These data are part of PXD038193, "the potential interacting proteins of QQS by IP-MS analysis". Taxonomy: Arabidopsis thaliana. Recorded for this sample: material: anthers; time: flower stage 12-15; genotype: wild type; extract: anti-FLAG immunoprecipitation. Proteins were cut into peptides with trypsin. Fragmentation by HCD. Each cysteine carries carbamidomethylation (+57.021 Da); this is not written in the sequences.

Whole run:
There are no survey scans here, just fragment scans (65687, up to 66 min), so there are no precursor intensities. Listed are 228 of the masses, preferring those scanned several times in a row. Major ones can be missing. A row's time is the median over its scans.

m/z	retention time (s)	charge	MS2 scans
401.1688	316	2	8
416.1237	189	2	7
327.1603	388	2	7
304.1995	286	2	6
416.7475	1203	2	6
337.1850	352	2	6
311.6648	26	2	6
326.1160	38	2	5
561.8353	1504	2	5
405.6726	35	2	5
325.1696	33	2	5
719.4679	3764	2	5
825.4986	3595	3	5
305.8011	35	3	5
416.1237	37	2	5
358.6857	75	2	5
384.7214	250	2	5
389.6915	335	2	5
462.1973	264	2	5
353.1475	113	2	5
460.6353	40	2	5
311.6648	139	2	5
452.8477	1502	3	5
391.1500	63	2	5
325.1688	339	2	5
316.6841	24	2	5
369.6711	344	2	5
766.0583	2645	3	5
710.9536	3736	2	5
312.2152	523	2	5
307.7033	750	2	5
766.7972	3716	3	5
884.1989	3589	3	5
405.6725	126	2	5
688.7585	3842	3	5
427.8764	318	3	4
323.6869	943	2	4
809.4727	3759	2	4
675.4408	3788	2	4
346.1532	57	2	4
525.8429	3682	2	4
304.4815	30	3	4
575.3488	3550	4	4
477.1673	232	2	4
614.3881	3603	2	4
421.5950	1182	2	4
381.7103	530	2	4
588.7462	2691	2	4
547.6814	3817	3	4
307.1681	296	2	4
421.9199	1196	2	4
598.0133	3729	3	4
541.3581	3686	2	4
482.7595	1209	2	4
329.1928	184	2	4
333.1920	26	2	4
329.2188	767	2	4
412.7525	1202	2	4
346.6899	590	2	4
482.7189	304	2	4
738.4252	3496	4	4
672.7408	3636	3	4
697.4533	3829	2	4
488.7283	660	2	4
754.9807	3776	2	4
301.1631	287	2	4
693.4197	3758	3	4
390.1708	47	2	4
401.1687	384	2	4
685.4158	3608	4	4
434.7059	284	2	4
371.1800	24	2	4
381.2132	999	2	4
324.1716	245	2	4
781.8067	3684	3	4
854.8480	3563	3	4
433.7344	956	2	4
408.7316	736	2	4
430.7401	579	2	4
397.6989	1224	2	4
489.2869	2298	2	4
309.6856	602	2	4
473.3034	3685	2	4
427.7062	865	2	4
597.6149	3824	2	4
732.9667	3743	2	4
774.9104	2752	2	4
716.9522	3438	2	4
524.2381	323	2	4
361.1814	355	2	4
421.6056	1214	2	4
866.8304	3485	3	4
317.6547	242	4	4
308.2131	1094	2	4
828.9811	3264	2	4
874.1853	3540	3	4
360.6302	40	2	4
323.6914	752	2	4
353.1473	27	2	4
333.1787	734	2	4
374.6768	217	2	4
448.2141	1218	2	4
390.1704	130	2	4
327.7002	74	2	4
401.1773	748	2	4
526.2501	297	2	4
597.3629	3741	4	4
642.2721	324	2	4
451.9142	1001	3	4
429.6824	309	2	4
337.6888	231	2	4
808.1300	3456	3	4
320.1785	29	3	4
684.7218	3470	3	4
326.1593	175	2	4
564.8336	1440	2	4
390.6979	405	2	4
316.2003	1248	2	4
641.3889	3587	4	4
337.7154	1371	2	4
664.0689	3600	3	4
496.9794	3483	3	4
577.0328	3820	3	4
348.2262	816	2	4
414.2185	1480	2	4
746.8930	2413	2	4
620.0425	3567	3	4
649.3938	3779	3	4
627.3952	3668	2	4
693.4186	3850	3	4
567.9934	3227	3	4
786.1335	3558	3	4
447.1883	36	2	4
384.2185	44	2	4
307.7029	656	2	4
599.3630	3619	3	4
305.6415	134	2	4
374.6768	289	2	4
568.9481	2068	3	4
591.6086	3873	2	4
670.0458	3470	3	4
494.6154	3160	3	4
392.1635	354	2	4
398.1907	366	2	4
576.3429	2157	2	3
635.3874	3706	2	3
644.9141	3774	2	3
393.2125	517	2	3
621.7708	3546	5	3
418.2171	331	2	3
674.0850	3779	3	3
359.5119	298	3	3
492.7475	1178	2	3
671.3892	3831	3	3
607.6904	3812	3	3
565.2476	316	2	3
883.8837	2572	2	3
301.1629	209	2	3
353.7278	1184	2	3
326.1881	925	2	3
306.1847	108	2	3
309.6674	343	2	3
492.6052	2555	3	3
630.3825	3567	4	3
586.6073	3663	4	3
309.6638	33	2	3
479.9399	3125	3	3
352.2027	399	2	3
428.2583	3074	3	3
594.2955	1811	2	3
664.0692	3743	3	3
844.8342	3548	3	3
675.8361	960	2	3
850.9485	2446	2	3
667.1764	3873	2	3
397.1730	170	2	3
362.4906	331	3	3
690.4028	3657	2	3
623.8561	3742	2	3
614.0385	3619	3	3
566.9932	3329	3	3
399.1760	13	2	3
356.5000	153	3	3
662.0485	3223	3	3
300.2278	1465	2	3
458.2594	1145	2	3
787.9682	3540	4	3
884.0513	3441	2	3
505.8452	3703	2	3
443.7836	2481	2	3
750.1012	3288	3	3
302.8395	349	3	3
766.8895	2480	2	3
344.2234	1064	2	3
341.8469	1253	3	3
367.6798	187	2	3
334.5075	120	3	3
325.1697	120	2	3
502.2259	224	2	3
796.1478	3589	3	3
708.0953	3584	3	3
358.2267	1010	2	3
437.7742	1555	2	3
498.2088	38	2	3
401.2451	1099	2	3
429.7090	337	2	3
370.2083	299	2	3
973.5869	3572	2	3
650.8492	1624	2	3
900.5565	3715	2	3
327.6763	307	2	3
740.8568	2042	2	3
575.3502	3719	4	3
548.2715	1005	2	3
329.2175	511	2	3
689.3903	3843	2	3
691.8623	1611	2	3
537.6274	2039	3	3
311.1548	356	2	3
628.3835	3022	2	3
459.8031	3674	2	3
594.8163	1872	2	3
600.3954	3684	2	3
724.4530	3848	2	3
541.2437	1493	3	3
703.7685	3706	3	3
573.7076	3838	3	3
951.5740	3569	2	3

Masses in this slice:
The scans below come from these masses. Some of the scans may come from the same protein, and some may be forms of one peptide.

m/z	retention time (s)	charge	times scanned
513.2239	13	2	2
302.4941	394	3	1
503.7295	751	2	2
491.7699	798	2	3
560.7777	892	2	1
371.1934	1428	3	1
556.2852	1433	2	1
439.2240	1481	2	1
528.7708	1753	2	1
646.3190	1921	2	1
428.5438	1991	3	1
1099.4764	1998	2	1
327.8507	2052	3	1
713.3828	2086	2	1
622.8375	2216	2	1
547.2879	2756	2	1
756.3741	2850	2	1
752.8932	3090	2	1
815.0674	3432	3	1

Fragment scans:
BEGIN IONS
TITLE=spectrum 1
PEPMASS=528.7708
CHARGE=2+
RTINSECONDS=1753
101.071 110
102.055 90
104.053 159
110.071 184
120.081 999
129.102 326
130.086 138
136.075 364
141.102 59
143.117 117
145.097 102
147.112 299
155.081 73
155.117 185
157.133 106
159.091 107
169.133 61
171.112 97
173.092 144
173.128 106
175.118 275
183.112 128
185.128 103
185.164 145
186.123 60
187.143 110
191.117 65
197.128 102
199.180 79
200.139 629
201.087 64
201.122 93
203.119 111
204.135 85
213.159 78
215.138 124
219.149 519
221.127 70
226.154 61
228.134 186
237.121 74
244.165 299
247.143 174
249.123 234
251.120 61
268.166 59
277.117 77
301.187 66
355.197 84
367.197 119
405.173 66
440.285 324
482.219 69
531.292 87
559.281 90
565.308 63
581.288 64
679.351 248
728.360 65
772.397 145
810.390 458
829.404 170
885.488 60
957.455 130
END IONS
First choice: VFMNNYIR 90%
Source protein: ER membrane protein complex subunit 1 (AT9943_LOCUS18901, A0A7G2FBW7)
Peak assignments: 104.053 = immonium M, 120.081 = immonium F, 136.075 = immonium Y, 175.118 = y1, 219.149 = a2, 247.143 = b2, 565.308 = y4, 679.351 = y5, 810.390 = y6, 957.455 = y7
Probably co-isolated: NITFVDYGK, charge 2, m/z 528.77; its peaks: 147.112 = y1, 204.135 = y2, 228.134 = b2, 367.197 = y3, 581.288 = y5, 728.360 = y6, 829.404 = y7

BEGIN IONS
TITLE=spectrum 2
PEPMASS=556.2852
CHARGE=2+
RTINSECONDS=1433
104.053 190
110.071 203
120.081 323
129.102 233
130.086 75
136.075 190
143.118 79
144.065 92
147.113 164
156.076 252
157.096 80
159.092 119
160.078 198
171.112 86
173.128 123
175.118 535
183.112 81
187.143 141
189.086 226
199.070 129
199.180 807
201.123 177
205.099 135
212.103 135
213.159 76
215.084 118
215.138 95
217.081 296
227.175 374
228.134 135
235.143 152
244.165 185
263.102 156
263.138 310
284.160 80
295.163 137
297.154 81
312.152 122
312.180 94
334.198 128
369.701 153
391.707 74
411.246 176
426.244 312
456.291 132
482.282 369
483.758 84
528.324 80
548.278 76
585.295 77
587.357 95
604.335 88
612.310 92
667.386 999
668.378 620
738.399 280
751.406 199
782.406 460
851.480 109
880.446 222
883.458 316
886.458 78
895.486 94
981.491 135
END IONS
First choice: DTLNWAVHR 99%
Source protein: NADH dehydrogenase [ubiquinone] 1 beta subcomplex subunit 9 (CIB22, Q945M1)
Peak assignments: 110.071 = immonium H, 159.092 = immonium W, 175.118 = y1, 189.086 = a2, 199.070 = b2-H2O, 217.081 = b2, 312.152 = b3-H2O, 312.180 = y2, 391.707 = y6^2, 411.246 = y3, 482.282 = y4, 782.406 = y6, 895.486 = y7

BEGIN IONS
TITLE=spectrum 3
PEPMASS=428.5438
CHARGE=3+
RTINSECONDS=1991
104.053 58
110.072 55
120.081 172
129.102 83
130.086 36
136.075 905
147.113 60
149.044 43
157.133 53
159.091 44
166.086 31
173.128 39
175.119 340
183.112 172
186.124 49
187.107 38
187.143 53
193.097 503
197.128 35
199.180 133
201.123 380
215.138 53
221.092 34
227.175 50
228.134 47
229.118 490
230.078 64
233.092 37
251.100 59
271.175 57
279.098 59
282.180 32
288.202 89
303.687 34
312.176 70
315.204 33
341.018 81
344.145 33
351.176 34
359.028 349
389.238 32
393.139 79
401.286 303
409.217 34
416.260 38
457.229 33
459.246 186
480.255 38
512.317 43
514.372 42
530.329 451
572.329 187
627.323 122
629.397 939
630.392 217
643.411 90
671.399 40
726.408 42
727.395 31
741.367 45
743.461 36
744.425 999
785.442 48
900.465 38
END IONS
First choice: GYYDNVLFHR 99%
Source protein: Peptidyl-prolyl cis-trans isomerase CYP18-2 (CYP18-2, Q9SIH1)
Peak assignments: 110.072 = immonium H, 120.081 = immonium F, 136.075 = immonium Y, 175.119 = y1, 193.097 = a2, 221.092 = b2, 312.176 = y2, 393.139 = int YDN, 459.246 = y3, 572.329 = y4, 671.399 = y5, 785.442 = y6, 900.465 = y7

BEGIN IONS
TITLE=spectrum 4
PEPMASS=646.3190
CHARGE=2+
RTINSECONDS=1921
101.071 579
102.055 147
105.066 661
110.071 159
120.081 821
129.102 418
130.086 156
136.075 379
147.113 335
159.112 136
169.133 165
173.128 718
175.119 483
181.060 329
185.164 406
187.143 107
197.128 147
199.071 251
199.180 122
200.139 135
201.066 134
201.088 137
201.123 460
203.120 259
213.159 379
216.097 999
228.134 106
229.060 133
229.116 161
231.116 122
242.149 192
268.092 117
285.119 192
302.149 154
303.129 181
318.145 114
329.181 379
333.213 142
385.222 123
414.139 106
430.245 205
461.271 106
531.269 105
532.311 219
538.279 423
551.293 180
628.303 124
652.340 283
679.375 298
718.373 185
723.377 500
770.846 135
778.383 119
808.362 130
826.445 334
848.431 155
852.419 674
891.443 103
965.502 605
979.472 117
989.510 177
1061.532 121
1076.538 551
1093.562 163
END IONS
First choice: SQSYFFAQSVK 99%
Source protein: ER membrane protein complex subunit 1 (AT9943_LOCUS18901, A0A7G2FBW7)
Peak assignments: 101.071 = immonium Q, 120.081 = immonium F, 129.102 = y1-H2O, 130.086 = y1-NH3, 136.075 = immonium Y, 147.113 = y1, 199.071 = b2-NH3, 216.097 = b2, 285.119 = b3-H2O, 303.129 = b3, 333.213 = y3, 461.271 = y4, 532.311 = y5, 679.375 = y6, 826.445 = y7, 989.510 = y8, 1076.538 = y9

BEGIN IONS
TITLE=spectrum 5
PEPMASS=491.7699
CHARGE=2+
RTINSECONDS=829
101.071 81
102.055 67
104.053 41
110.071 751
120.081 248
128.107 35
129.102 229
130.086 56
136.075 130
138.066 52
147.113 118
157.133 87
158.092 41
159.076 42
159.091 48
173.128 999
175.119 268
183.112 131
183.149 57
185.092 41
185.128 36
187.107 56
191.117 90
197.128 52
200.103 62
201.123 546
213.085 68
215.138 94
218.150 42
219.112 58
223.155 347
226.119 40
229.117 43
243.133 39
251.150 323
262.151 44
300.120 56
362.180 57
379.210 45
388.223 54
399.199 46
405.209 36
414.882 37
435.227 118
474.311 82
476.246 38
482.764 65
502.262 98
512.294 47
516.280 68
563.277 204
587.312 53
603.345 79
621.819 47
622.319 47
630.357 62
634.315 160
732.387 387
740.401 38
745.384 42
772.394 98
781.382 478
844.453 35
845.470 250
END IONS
First choice: HLEELVSR 99%
Source protein: anthranilate synthase (At3g55870, A0A1I9LMN9)
Peak assignments: 102.055 = immonium E, 110.071 = immonium H, 158.092 = y1-NH3, 175.119 = y1, 223.155 = a2, 251.150 = b2, 262.151 = y2, 362.180 = b3-H2O, 482.764 = precursor-H2O^2, 603.345 = y5, 622.319 = b5, 732.387 = y6, 845.470 = y7
Probably co-isolated: TVFASATER, charge 2, m/z 491.25; its peaks: 201.123 = b2, 405.209 = y3, 476.246 = y4, 563.277 = y5, 634.315 = y6, 781.382 = y7

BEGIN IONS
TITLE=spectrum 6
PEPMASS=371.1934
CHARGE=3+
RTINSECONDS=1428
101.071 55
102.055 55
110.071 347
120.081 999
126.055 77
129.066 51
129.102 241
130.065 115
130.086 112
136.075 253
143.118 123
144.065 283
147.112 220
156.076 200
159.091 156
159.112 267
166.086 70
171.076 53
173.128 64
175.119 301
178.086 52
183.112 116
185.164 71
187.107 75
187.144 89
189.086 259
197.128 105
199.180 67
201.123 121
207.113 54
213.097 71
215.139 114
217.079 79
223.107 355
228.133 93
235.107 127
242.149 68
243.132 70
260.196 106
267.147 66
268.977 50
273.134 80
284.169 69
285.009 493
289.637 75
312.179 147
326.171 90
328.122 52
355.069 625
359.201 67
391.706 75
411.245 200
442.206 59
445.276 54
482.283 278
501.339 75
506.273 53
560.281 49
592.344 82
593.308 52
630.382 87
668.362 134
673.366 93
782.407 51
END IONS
Same neutral mass as scan 2, in a different charge state and at about the same time. Shared peaks include that scan's b2, y1, y2, y3, y4, y6 and y6^2.
First choice: DTLNWAVHR 99%
Source protein: NADH dehydrogenase [ubiquinone] 1 beta subcomplex subunit 9 (CIB22, Q945M1)
Peak assignments: 110.071 = immonium H, 159.091 = immonium W, 175.119 = y1, 189.086 = a2, 217.079 = b2, 312.179 = y2, 326.171 = y5-NH3^2, 391.706 = y6^2, 411.245 = y3, 482.283 = y4, 668.362 = y5, 782.407 = y6

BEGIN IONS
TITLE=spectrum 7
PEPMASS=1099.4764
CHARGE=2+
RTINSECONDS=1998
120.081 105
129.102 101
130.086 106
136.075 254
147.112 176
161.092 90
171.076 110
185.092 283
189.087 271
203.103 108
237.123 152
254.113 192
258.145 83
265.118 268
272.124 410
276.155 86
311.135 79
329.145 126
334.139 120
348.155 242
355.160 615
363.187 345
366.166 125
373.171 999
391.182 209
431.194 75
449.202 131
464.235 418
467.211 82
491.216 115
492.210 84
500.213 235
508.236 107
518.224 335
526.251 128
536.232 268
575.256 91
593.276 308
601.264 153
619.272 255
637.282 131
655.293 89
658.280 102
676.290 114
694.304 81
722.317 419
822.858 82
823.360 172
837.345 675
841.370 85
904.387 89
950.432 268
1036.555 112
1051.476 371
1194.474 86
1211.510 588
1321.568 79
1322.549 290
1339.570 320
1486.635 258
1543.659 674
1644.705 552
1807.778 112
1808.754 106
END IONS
First choice: STTTYTGFQCTIDEETSEK 99%
Source protein: Multiple organellar RNA editing factor 9, chloroplastic (MORF9, Q9LPZ1)
Peak assignments: 120.081 = immonium F, 129.102 = y1-H2O, 130.086 = y1-NH3, 136.075 = immonium Y, 147.112 = y1, 161.092 = a2, 171.076 = b2-H2O, 185.092 = int TT-H2O, 189.087 = b2, 203.103 = int TT, 237.123 = int TY-CO, 258.145 = y2-H2O, 265.118 = int TY, 272.124 = b3-H2O, 276.155 = y2, 348.155 = int TTY-H2O, 363.187 = y3, 366.166 = int TTY, 373.171 = b4-H2O, 391.182 = b4, 464.235 = y4, 467.211 = int TTTY, 536.232 = b5-H2O, 593.276 = y5, 637.282 = b6-H2O, 655.293 = b6, 694.304 = b7-H2O, 722.317 = y6, 822.858 = y14^2, 837.345 = y7, 841.370 = b8-H2O, 904.387 = y15^2, 950.432 = y8, 1051.476 = y9, 1194.474 = y10-NH3, 1211.510 = y10, 1321.568 = y11-H2O, 1322.549 = y11-NH3, 1339.570 = y11, 1486.635 = y12, 1543.659 = y13, 1644.705 = y14, 1807.778 = y15

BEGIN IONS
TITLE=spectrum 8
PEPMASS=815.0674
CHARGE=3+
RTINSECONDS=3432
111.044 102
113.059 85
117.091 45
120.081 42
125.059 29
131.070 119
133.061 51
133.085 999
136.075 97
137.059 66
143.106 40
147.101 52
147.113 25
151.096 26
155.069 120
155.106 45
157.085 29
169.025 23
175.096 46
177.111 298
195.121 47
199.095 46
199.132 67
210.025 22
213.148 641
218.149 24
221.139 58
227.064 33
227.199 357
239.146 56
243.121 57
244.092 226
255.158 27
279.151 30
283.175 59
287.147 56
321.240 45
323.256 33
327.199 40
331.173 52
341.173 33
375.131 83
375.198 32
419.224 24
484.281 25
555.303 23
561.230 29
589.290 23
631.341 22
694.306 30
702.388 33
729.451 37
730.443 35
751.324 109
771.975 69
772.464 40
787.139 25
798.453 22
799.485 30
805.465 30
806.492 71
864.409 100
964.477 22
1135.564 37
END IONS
First choice: DQMIDTYLNTLATVLGSMEEAK 90%
Source protein: Multiple organellar RNA editing factor 9, chloroplastic (MORF9, Q9LPZ1)
Peak assignments: 136.075 = immonium Y, 147.113 = y1, 218.149 = y2, 227.064 = b2-NH3, 244.092 = b2, 375.131 = b3, 694.306 = y6, 751.324 = y7, 864.409 = y8, 1135.564 = y11

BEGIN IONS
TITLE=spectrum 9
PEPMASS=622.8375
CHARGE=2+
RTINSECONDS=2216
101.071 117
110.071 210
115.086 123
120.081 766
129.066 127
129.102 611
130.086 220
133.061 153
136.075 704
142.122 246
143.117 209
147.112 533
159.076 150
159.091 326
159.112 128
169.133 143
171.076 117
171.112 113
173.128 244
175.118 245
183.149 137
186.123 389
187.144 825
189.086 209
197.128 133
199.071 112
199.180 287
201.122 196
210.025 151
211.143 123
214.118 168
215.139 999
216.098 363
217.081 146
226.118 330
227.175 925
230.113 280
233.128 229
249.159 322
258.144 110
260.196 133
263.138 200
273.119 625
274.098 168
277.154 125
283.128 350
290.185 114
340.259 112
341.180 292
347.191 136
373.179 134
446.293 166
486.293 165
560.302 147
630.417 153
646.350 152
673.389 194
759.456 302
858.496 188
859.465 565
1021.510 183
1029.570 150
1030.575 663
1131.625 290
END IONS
First choice: TNGIWLNVAEK 99%
Source protein: soluble epoxide hydrolase (AT9943_LOCUS13297, A0A7G2ERS0)
Peak assignments: 129.102 = y1-H2O, 130.086 = y1-NH3, 147.112 = y1, 159.091 = immonium W, 199.071 = b2-NH3, 216.098 = b2, 258.144 = y2-H2O, 273.119 = b3, 347.191 = y3, 560.302 = y5, 673.389 = y6, 859.465 = y7, 1029.570 = y9
Probably co-isolated: ITGDVEAISLVK, charge 2, m/z 622.86; its peaks: 215.139 = b2, 446.293 = y4, 630.417 = y6, 759.456 = y7, 1030.575 = y10, 1131.625 = y11

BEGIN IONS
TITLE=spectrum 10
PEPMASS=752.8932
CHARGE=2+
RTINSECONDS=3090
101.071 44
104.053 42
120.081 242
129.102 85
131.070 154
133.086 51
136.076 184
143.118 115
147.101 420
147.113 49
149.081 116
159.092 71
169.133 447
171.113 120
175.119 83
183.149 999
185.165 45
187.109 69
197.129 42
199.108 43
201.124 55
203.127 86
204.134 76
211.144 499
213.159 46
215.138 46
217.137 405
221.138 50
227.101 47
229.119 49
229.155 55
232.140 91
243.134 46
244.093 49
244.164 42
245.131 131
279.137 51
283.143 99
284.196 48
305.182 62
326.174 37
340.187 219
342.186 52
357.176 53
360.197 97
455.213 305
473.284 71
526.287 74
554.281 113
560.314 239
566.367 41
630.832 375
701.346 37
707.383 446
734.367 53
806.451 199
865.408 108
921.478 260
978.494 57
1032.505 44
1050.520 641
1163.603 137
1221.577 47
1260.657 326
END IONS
First choice: GLLDQIMDSNLTGK 90%
Source protein: Receptor-like protein kinase THESEUS 1 (THE1, Q9LK35)
Peak assignments: 101.071 = immonium Q, 104.053 = immonium M, 129.102 = y1-H2O, 143.118 = a2, 147.113 = y1, 171.113 = b2, 187.109 = y2-NH3, 204.134 = y2, 284.196 = b3, 305.182 = y3, 734.367 = y7, 865.408 = y8, 978.494 = y9, 1221.577 = y11

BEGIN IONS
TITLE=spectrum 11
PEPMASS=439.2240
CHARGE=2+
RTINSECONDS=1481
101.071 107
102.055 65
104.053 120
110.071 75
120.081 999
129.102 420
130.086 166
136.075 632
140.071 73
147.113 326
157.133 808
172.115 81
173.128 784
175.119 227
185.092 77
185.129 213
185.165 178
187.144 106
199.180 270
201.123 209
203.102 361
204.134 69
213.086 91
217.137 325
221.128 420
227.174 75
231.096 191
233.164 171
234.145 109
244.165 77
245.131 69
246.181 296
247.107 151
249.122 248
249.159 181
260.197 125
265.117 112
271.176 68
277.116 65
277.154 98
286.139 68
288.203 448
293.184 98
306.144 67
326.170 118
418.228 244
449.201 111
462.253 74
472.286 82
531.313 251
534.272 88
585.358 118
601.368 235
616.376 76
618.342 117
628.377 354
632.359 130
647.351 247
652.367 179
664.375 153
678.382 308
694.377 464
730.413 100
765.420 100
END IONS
First choice: TELMDLR 90%
Source protein: Proteasome subunit beta type-1 (PBF1, P42742)
Peak assignments: 102.055 = immonium E, 104.053 = immonium M, 175.119 = y1, 203.102 = a2, 213.086 = b2-H2O, 231.096 = b2, 271.176 = y2-NH3, 288.203 = y2, 326.170 = b3-H2O, 534.272 = y4, 647.351 = y5

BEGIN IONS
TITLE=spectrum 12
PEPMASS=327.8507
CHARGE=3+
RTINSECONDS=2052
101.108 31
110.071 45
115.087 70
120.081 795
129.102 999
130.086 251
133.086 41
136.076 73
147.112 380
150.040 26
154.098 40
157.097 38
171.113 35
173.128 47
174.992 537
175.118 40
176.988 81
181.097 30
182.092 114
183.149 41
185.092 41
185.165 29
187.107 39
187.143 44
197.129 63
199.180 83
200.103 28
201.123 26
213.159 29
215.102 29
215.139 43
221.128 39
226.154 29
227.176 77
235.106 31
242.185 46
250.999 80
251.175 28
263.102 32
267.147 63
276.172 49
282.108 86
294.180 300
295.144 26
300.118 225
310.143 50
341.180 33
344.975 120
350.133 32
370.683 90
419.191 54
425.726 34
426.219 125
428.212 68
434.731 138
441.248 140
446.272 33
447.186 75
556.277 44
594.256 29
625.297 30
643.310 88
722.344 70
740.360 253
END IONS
First choice: LKPSDFFK 99%
Source protein: soluble epoxide hydrolase (AT9943_LOCUS13297, A0A7G2ERS0)
Peak assignments: 101.108 = immonium K, 120.081 = immonium F, 129.102 = y1-H2O, 130.086 = y1-NH3, 147.112 = y1, 157.097 = int PS-CO, 185.092 = int PS, 221.128 = y3^2, 226.154 = int KP, 235.106 = int DF-CO, 242.185 = b2, 263.102 = int DF, 267.147 = int FF-CO, 276.172 = y2-H2O, 282.108 = int PSD-H2O, 294.180 = y2, 295.144 = int FF, 300.118 = int PSD, 350.133 = int SDF, 370.683 = y6^2, 425.726 = y7-H2O^2, 426.219 = y7-NH3^2, 428.212 = int KPSD, 434.731 = y7^2, 441.248 = y3, 447.186 = int PSDF, 556.277 = y4, 594.256 = int PSDFF, 625.297 = y5-H2O, 643.310 = y5, 722.344 = y6-H2O, 740.360 = y6

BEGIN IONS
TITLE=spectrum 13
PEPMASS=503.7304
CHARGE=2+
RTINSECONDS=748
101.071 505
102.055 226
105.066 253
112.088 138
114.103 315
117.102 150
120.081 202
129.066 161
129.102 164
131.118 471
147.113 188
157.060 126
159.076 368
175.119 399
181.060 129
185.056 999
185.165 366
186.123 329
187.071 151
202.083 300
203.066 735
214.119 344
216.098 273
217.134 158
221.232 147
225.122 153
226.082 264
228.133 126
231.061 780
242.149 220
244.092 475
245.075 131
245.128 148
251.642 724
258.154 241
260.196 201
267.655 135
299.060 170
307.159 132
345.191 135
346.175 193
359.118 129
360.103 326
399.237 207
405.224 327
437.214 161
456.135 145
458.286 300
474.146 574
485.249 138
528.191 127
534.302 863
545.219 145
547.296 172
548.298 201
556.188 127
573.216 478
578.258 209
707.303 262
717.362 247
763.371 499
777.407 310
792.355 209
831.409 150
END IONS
First choice: DAIEEMNGK 90%
Source protein: Glycine-rich RNA-binding protein 8 (RBG8, Q03251)
Peak assignments: 102.055 = immonium E, 129.102 = y1-H2O, 147.113 = y1, 159.076 = a2, 186.123 = y2-H2O, 187.071 = b2, 437.214 = y8-H2O^2, 578.258 = y5, 707.303 = y6

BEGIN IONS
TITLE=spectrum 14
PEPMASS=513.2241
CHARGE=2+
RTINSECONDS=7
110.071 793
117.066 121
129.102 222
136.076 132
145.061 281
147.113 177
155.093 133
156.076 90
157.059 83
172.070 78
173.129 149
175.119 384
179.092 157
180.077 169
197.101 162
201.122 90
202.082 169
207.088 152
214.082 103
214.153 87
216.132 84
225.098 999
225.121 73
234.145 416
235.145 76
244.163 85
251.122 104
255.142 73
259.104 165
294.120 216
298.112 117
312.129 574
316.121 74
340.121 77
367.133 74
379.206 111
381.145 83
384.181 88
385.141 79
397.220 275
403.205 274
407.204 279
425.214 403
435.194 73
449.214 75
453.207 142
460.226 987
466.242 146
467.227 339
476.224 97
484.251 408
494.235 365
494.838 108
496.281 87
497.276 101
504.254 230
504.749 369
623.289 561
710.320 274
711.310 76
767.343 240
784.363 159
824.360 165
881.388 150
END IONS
First choice: SGGYGSGGGGGGR 80%; alternatively SGGGYSGGGGGGR 10%
These differ by one swap of neighbours.
Source protein: Glycine-rich RNA-binding protein 8 (RBG8, Q03251), if the peptide is right
Peak assignments for the first candidate: 117.066 = a2, 136.076 = immonium Y, 145.061 = b2, 175.119 = y1, 202.082 = b3, 403.205 = y5, 460.226 = y6, 824.360 = y10, 881.388 = y11

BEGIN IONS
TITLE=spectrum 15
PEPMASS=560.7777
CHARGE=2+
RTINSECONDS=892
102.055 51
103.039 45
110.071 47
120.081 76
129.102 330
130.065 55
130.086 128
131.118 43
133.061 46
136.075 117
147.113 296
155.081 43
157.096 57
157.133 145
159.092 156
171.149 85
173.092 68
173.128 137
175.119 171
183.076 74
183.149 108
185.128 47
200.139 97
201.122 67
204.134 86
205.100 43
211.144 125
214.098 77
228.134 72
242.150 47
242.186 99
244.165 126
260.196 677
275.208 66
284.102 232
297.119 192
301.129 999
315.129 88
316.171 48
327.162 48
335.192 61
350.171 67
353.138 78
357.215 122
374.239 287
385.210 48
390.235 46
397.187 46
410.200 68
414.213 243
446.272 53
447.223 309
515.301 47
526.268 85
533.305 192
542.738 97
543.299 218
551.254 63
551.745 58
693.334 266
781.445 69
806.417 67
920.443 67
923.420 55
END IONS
First choice: EANLCSSAIR 99%
Source protein: Actin-related protein 7 (ARP7, Q8L4Y5)
Peak assignments: 102.055 = a1, 173.092 = a2, 175.119 = y1, 183.076 = b2-H2O, 297.119 = b3-H2O, 315.129 = b3, 410.200 = b4-H2O, 446.272 = y4, 533.305 = y5, 693.334 = y6, 806.417 = y7

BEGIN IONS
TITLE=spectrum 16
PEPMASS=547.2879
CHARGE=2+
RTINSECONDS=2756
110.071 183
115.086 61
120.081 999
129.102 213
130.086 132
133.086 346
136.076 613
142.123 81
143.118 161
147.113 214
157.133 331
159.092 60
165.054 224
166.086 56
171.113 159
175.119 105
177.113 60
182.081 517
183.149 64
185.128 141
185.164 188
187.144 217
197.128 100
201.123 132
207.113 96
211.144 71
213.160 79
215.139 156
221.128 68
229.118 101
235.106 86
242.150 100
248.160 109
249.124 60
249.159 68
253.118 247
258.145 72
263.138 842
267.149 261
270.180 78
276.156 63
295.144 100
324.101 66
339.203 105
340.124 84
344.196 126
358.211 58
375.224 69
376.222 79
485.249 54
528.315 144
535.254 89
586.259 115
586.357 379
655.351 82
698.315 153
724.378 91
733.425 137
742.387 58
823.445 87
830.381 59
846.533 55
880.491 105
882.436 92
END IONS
First choice: FSLHGLSVAY 90%
Source protein: Zinc finger CCCH domain-containing protein 64 (At5g56900, Q84WU9)
Peak assignments: 110.071 = immonium H, 120.081 = immonium F, 136.076 = immonium Y, 182.081 = y1, 207.113 = a2, 235.106 = b2, 253.118 = y2, 258.145 = int GLS, 485.249 = b4, 655.351 = b6, 724.378 = b7-H2O, 742.387 = b7, 823.445 = b8-H2O

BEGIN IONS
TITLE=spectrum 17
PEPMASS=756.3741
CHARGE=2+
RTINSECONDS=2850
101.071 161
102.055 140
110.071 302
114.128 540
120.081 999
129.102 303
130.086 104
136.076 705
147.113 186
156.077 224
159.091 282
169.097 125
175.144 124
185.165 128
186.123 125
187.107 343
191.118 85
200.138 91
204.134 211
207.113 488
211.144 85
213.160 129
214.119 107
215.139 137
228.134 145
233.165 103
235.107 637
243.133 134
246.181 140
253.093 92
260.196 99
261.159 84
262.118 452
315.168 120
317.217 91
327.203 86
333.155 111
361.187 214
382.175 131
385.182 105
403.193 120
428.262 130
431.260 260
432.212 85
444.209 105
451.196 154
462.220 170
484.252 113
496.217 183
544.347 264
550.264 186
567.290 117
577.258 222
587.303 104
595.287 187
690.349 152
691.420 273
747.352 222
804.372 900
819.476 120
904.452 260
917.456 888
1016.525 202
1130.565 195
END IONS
First choice: YAFNVLGGLDEEGK 99%
Source protein: Proteasome subunit beta type-1 (PBF1, P42742)
Peak assignments: 102.055 = immonium E, 120.081 = immonium F, 129.102 = y1-H2O, 130.086 = y1-NH3, 136.076 = immonium Y, 147.113 = y1, 185.165 = int VL-CO, 186.123 = y2-H2O, 187.107 = y2-NH3, 204.134 = y2, 207.113 = a2, 213.160 = int VL, 214.119 = int NV, 228.134 = int LGG, 235.107 = b2, 262.118 = int FN, 315.168 = y3-H2O, 327.203 = int NVL, 333.155 = int AFN, 361.187 = int FNV, 382.175 = b3, 444.209 = y4-H2O, 462.220 = y4, 496.217 = b4, 567.290 = a5, 595.287 = b5, 747.352 = y7, 804.372 = y8, 917.456 = y9, 1016.525 = y10, 1130.565 = y11

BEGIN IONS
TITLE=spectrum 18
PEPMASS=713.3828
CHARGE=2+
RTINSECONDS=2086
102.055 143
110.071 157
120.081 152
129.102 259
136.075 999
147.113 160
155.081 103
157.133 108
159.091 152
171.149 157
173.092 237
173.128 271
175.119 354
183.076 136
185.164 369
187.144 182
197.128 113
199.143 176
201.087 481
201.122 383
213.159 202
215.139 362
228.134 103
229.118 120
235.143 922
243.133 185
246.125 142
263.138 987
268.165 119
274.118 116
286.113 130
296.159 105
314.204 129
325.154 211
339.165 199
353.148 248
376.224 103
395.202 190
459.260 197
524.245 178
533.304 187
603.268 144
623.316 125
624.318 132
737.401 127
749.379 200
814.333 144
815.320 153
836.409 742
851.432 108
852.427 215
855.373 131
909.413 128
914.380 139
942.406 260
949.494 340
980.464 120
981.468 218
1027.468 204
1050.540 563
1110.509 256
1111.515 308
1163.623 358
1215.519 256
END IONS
First choice: YVITLSSEGSTLR 99%
Source protein: ER membrane protein complex subunit 1 (AT9943_LOCUS18901, A0A7G2FBW7)
Peak assignments: 102.055 = immonium E, 136.075 = immonium Y, 175.119 = y1, 235.143 = a2, 263.138 = b2, 314.204 = int VIT, 376.224 = b3, 459.260 = b4-H2O, 533.304 = y5, 749.379 = y7, 836.409 = y8, 949.494 = y9, 1050.540 = y10, 1163.623 = y11
Probably co-isolated: EAIEEDLVEGYR, charge 2, m/z 711.84; its peaks: 201.087 = b2, 395.202 = y3, 524.245 = y4, 623.316 = y5, 980.464 = y8

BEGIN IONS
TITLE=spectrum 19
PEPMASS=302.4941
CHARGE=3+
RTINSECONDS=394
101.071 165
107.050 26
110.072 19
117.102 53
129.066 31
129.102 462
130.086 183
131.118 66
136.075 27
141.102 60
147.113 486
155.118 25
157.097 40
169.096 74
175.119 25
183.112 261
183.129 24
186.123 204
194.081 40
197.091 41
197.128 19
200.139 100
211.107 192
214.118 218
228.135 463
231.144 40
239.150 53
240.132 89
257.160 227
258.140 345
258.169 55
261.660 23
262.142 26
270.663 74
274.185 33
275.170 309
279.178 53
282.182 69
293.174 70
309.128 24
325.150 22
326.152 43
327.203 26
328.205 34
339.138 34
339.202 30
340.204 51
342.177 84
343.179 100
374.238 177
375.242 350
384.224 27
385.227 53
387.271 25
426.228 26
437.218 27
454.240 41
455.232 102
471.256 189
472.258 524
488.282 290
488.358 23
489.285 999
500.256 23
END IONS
First choice: none found

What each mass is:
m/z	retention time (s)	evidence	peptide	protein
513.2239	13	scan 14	SGGYGSGGGGGGR (uncertain)	RBG8, if the peptide is right
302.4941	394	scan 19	unknown	-
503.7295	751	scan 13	DAIEEMNGK	RBG8
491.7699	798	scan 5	HLEELVSR	anthranilate synthase (A0A1I9LMN9)
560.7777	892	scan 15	EANLCSSAIR	ARP7
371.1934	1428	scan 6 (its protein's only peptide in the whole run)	DTLNWAVHR	CIB22 (rests on one peptide)
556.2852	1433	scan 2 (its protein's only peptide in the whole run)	DTLNWAVHR	CIB22 (rests on one peptide)
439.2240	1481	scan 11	TELMDLR	PBF1
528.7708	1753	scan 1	VFMNNYIR	ER membrane protein complex subunit 1 (A0A7G2FBW7)
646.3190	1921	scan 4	SQSYFFAQSVK	ER membrane protein complex subunit 1 (A0A7G2FBW7)
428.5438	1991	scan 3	GYYDNVLFHR	CYP18-2
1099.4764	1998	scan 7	STTTYTGFQCTIDEETSEK	MORF9
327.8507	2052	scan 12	LKPSDFFK	soluble epoxide hydrolase (A0A7G2ERS0)
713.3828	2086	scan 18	YVITLSSEGSTLR	ER membrane protein complex subunit 1 (A0A7G2FBW7)
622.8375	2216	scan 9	TNGIWLNVAEK	soluble epoxide hydrolase (A0A7G2ERS0)
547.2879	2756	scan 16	FSLHGLSVAY	At5g56900
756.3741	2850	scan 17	YAFNVLGGLDEEGK	PBF1
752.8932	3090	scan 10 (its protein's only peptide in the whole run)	GLLDQIMDSNLTGK	THE1 (rests on one peptide)
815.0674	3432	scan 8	DQMIDTYLNTLATVLGSMEEAK	MORF9

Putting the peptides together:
- Scans 1, 4 and 18: 3 peptides of ER membrane protein complex subunit 1 (AT9943_LOCUS18901, A0A7G2FBW7). These scans cover residues 647-659, 921-928 and 1375-1385 of its 1533 residues.
- Scans 7 and 8: 2 peptides of Multiple organellar RNA editing factor 9, chloroplastic (MORF9, Q9LPZ1). These scans cover residues 105-126 and 133-151 of its 232 residues.
- Scans 9 and 12: 2 peptides of soluble epoxide hydrolase (AT9943_LOCUS13297, A0A7G2ERS0). These scans cover residues 12-22 and 138-145 of its 323 residues.
- Scans 11 and 17: 2 peptides of Proteasome subunit beta type-1 (PBF1, P42742). These scans cover residues 111-124 and 215-221 of its 223 residues.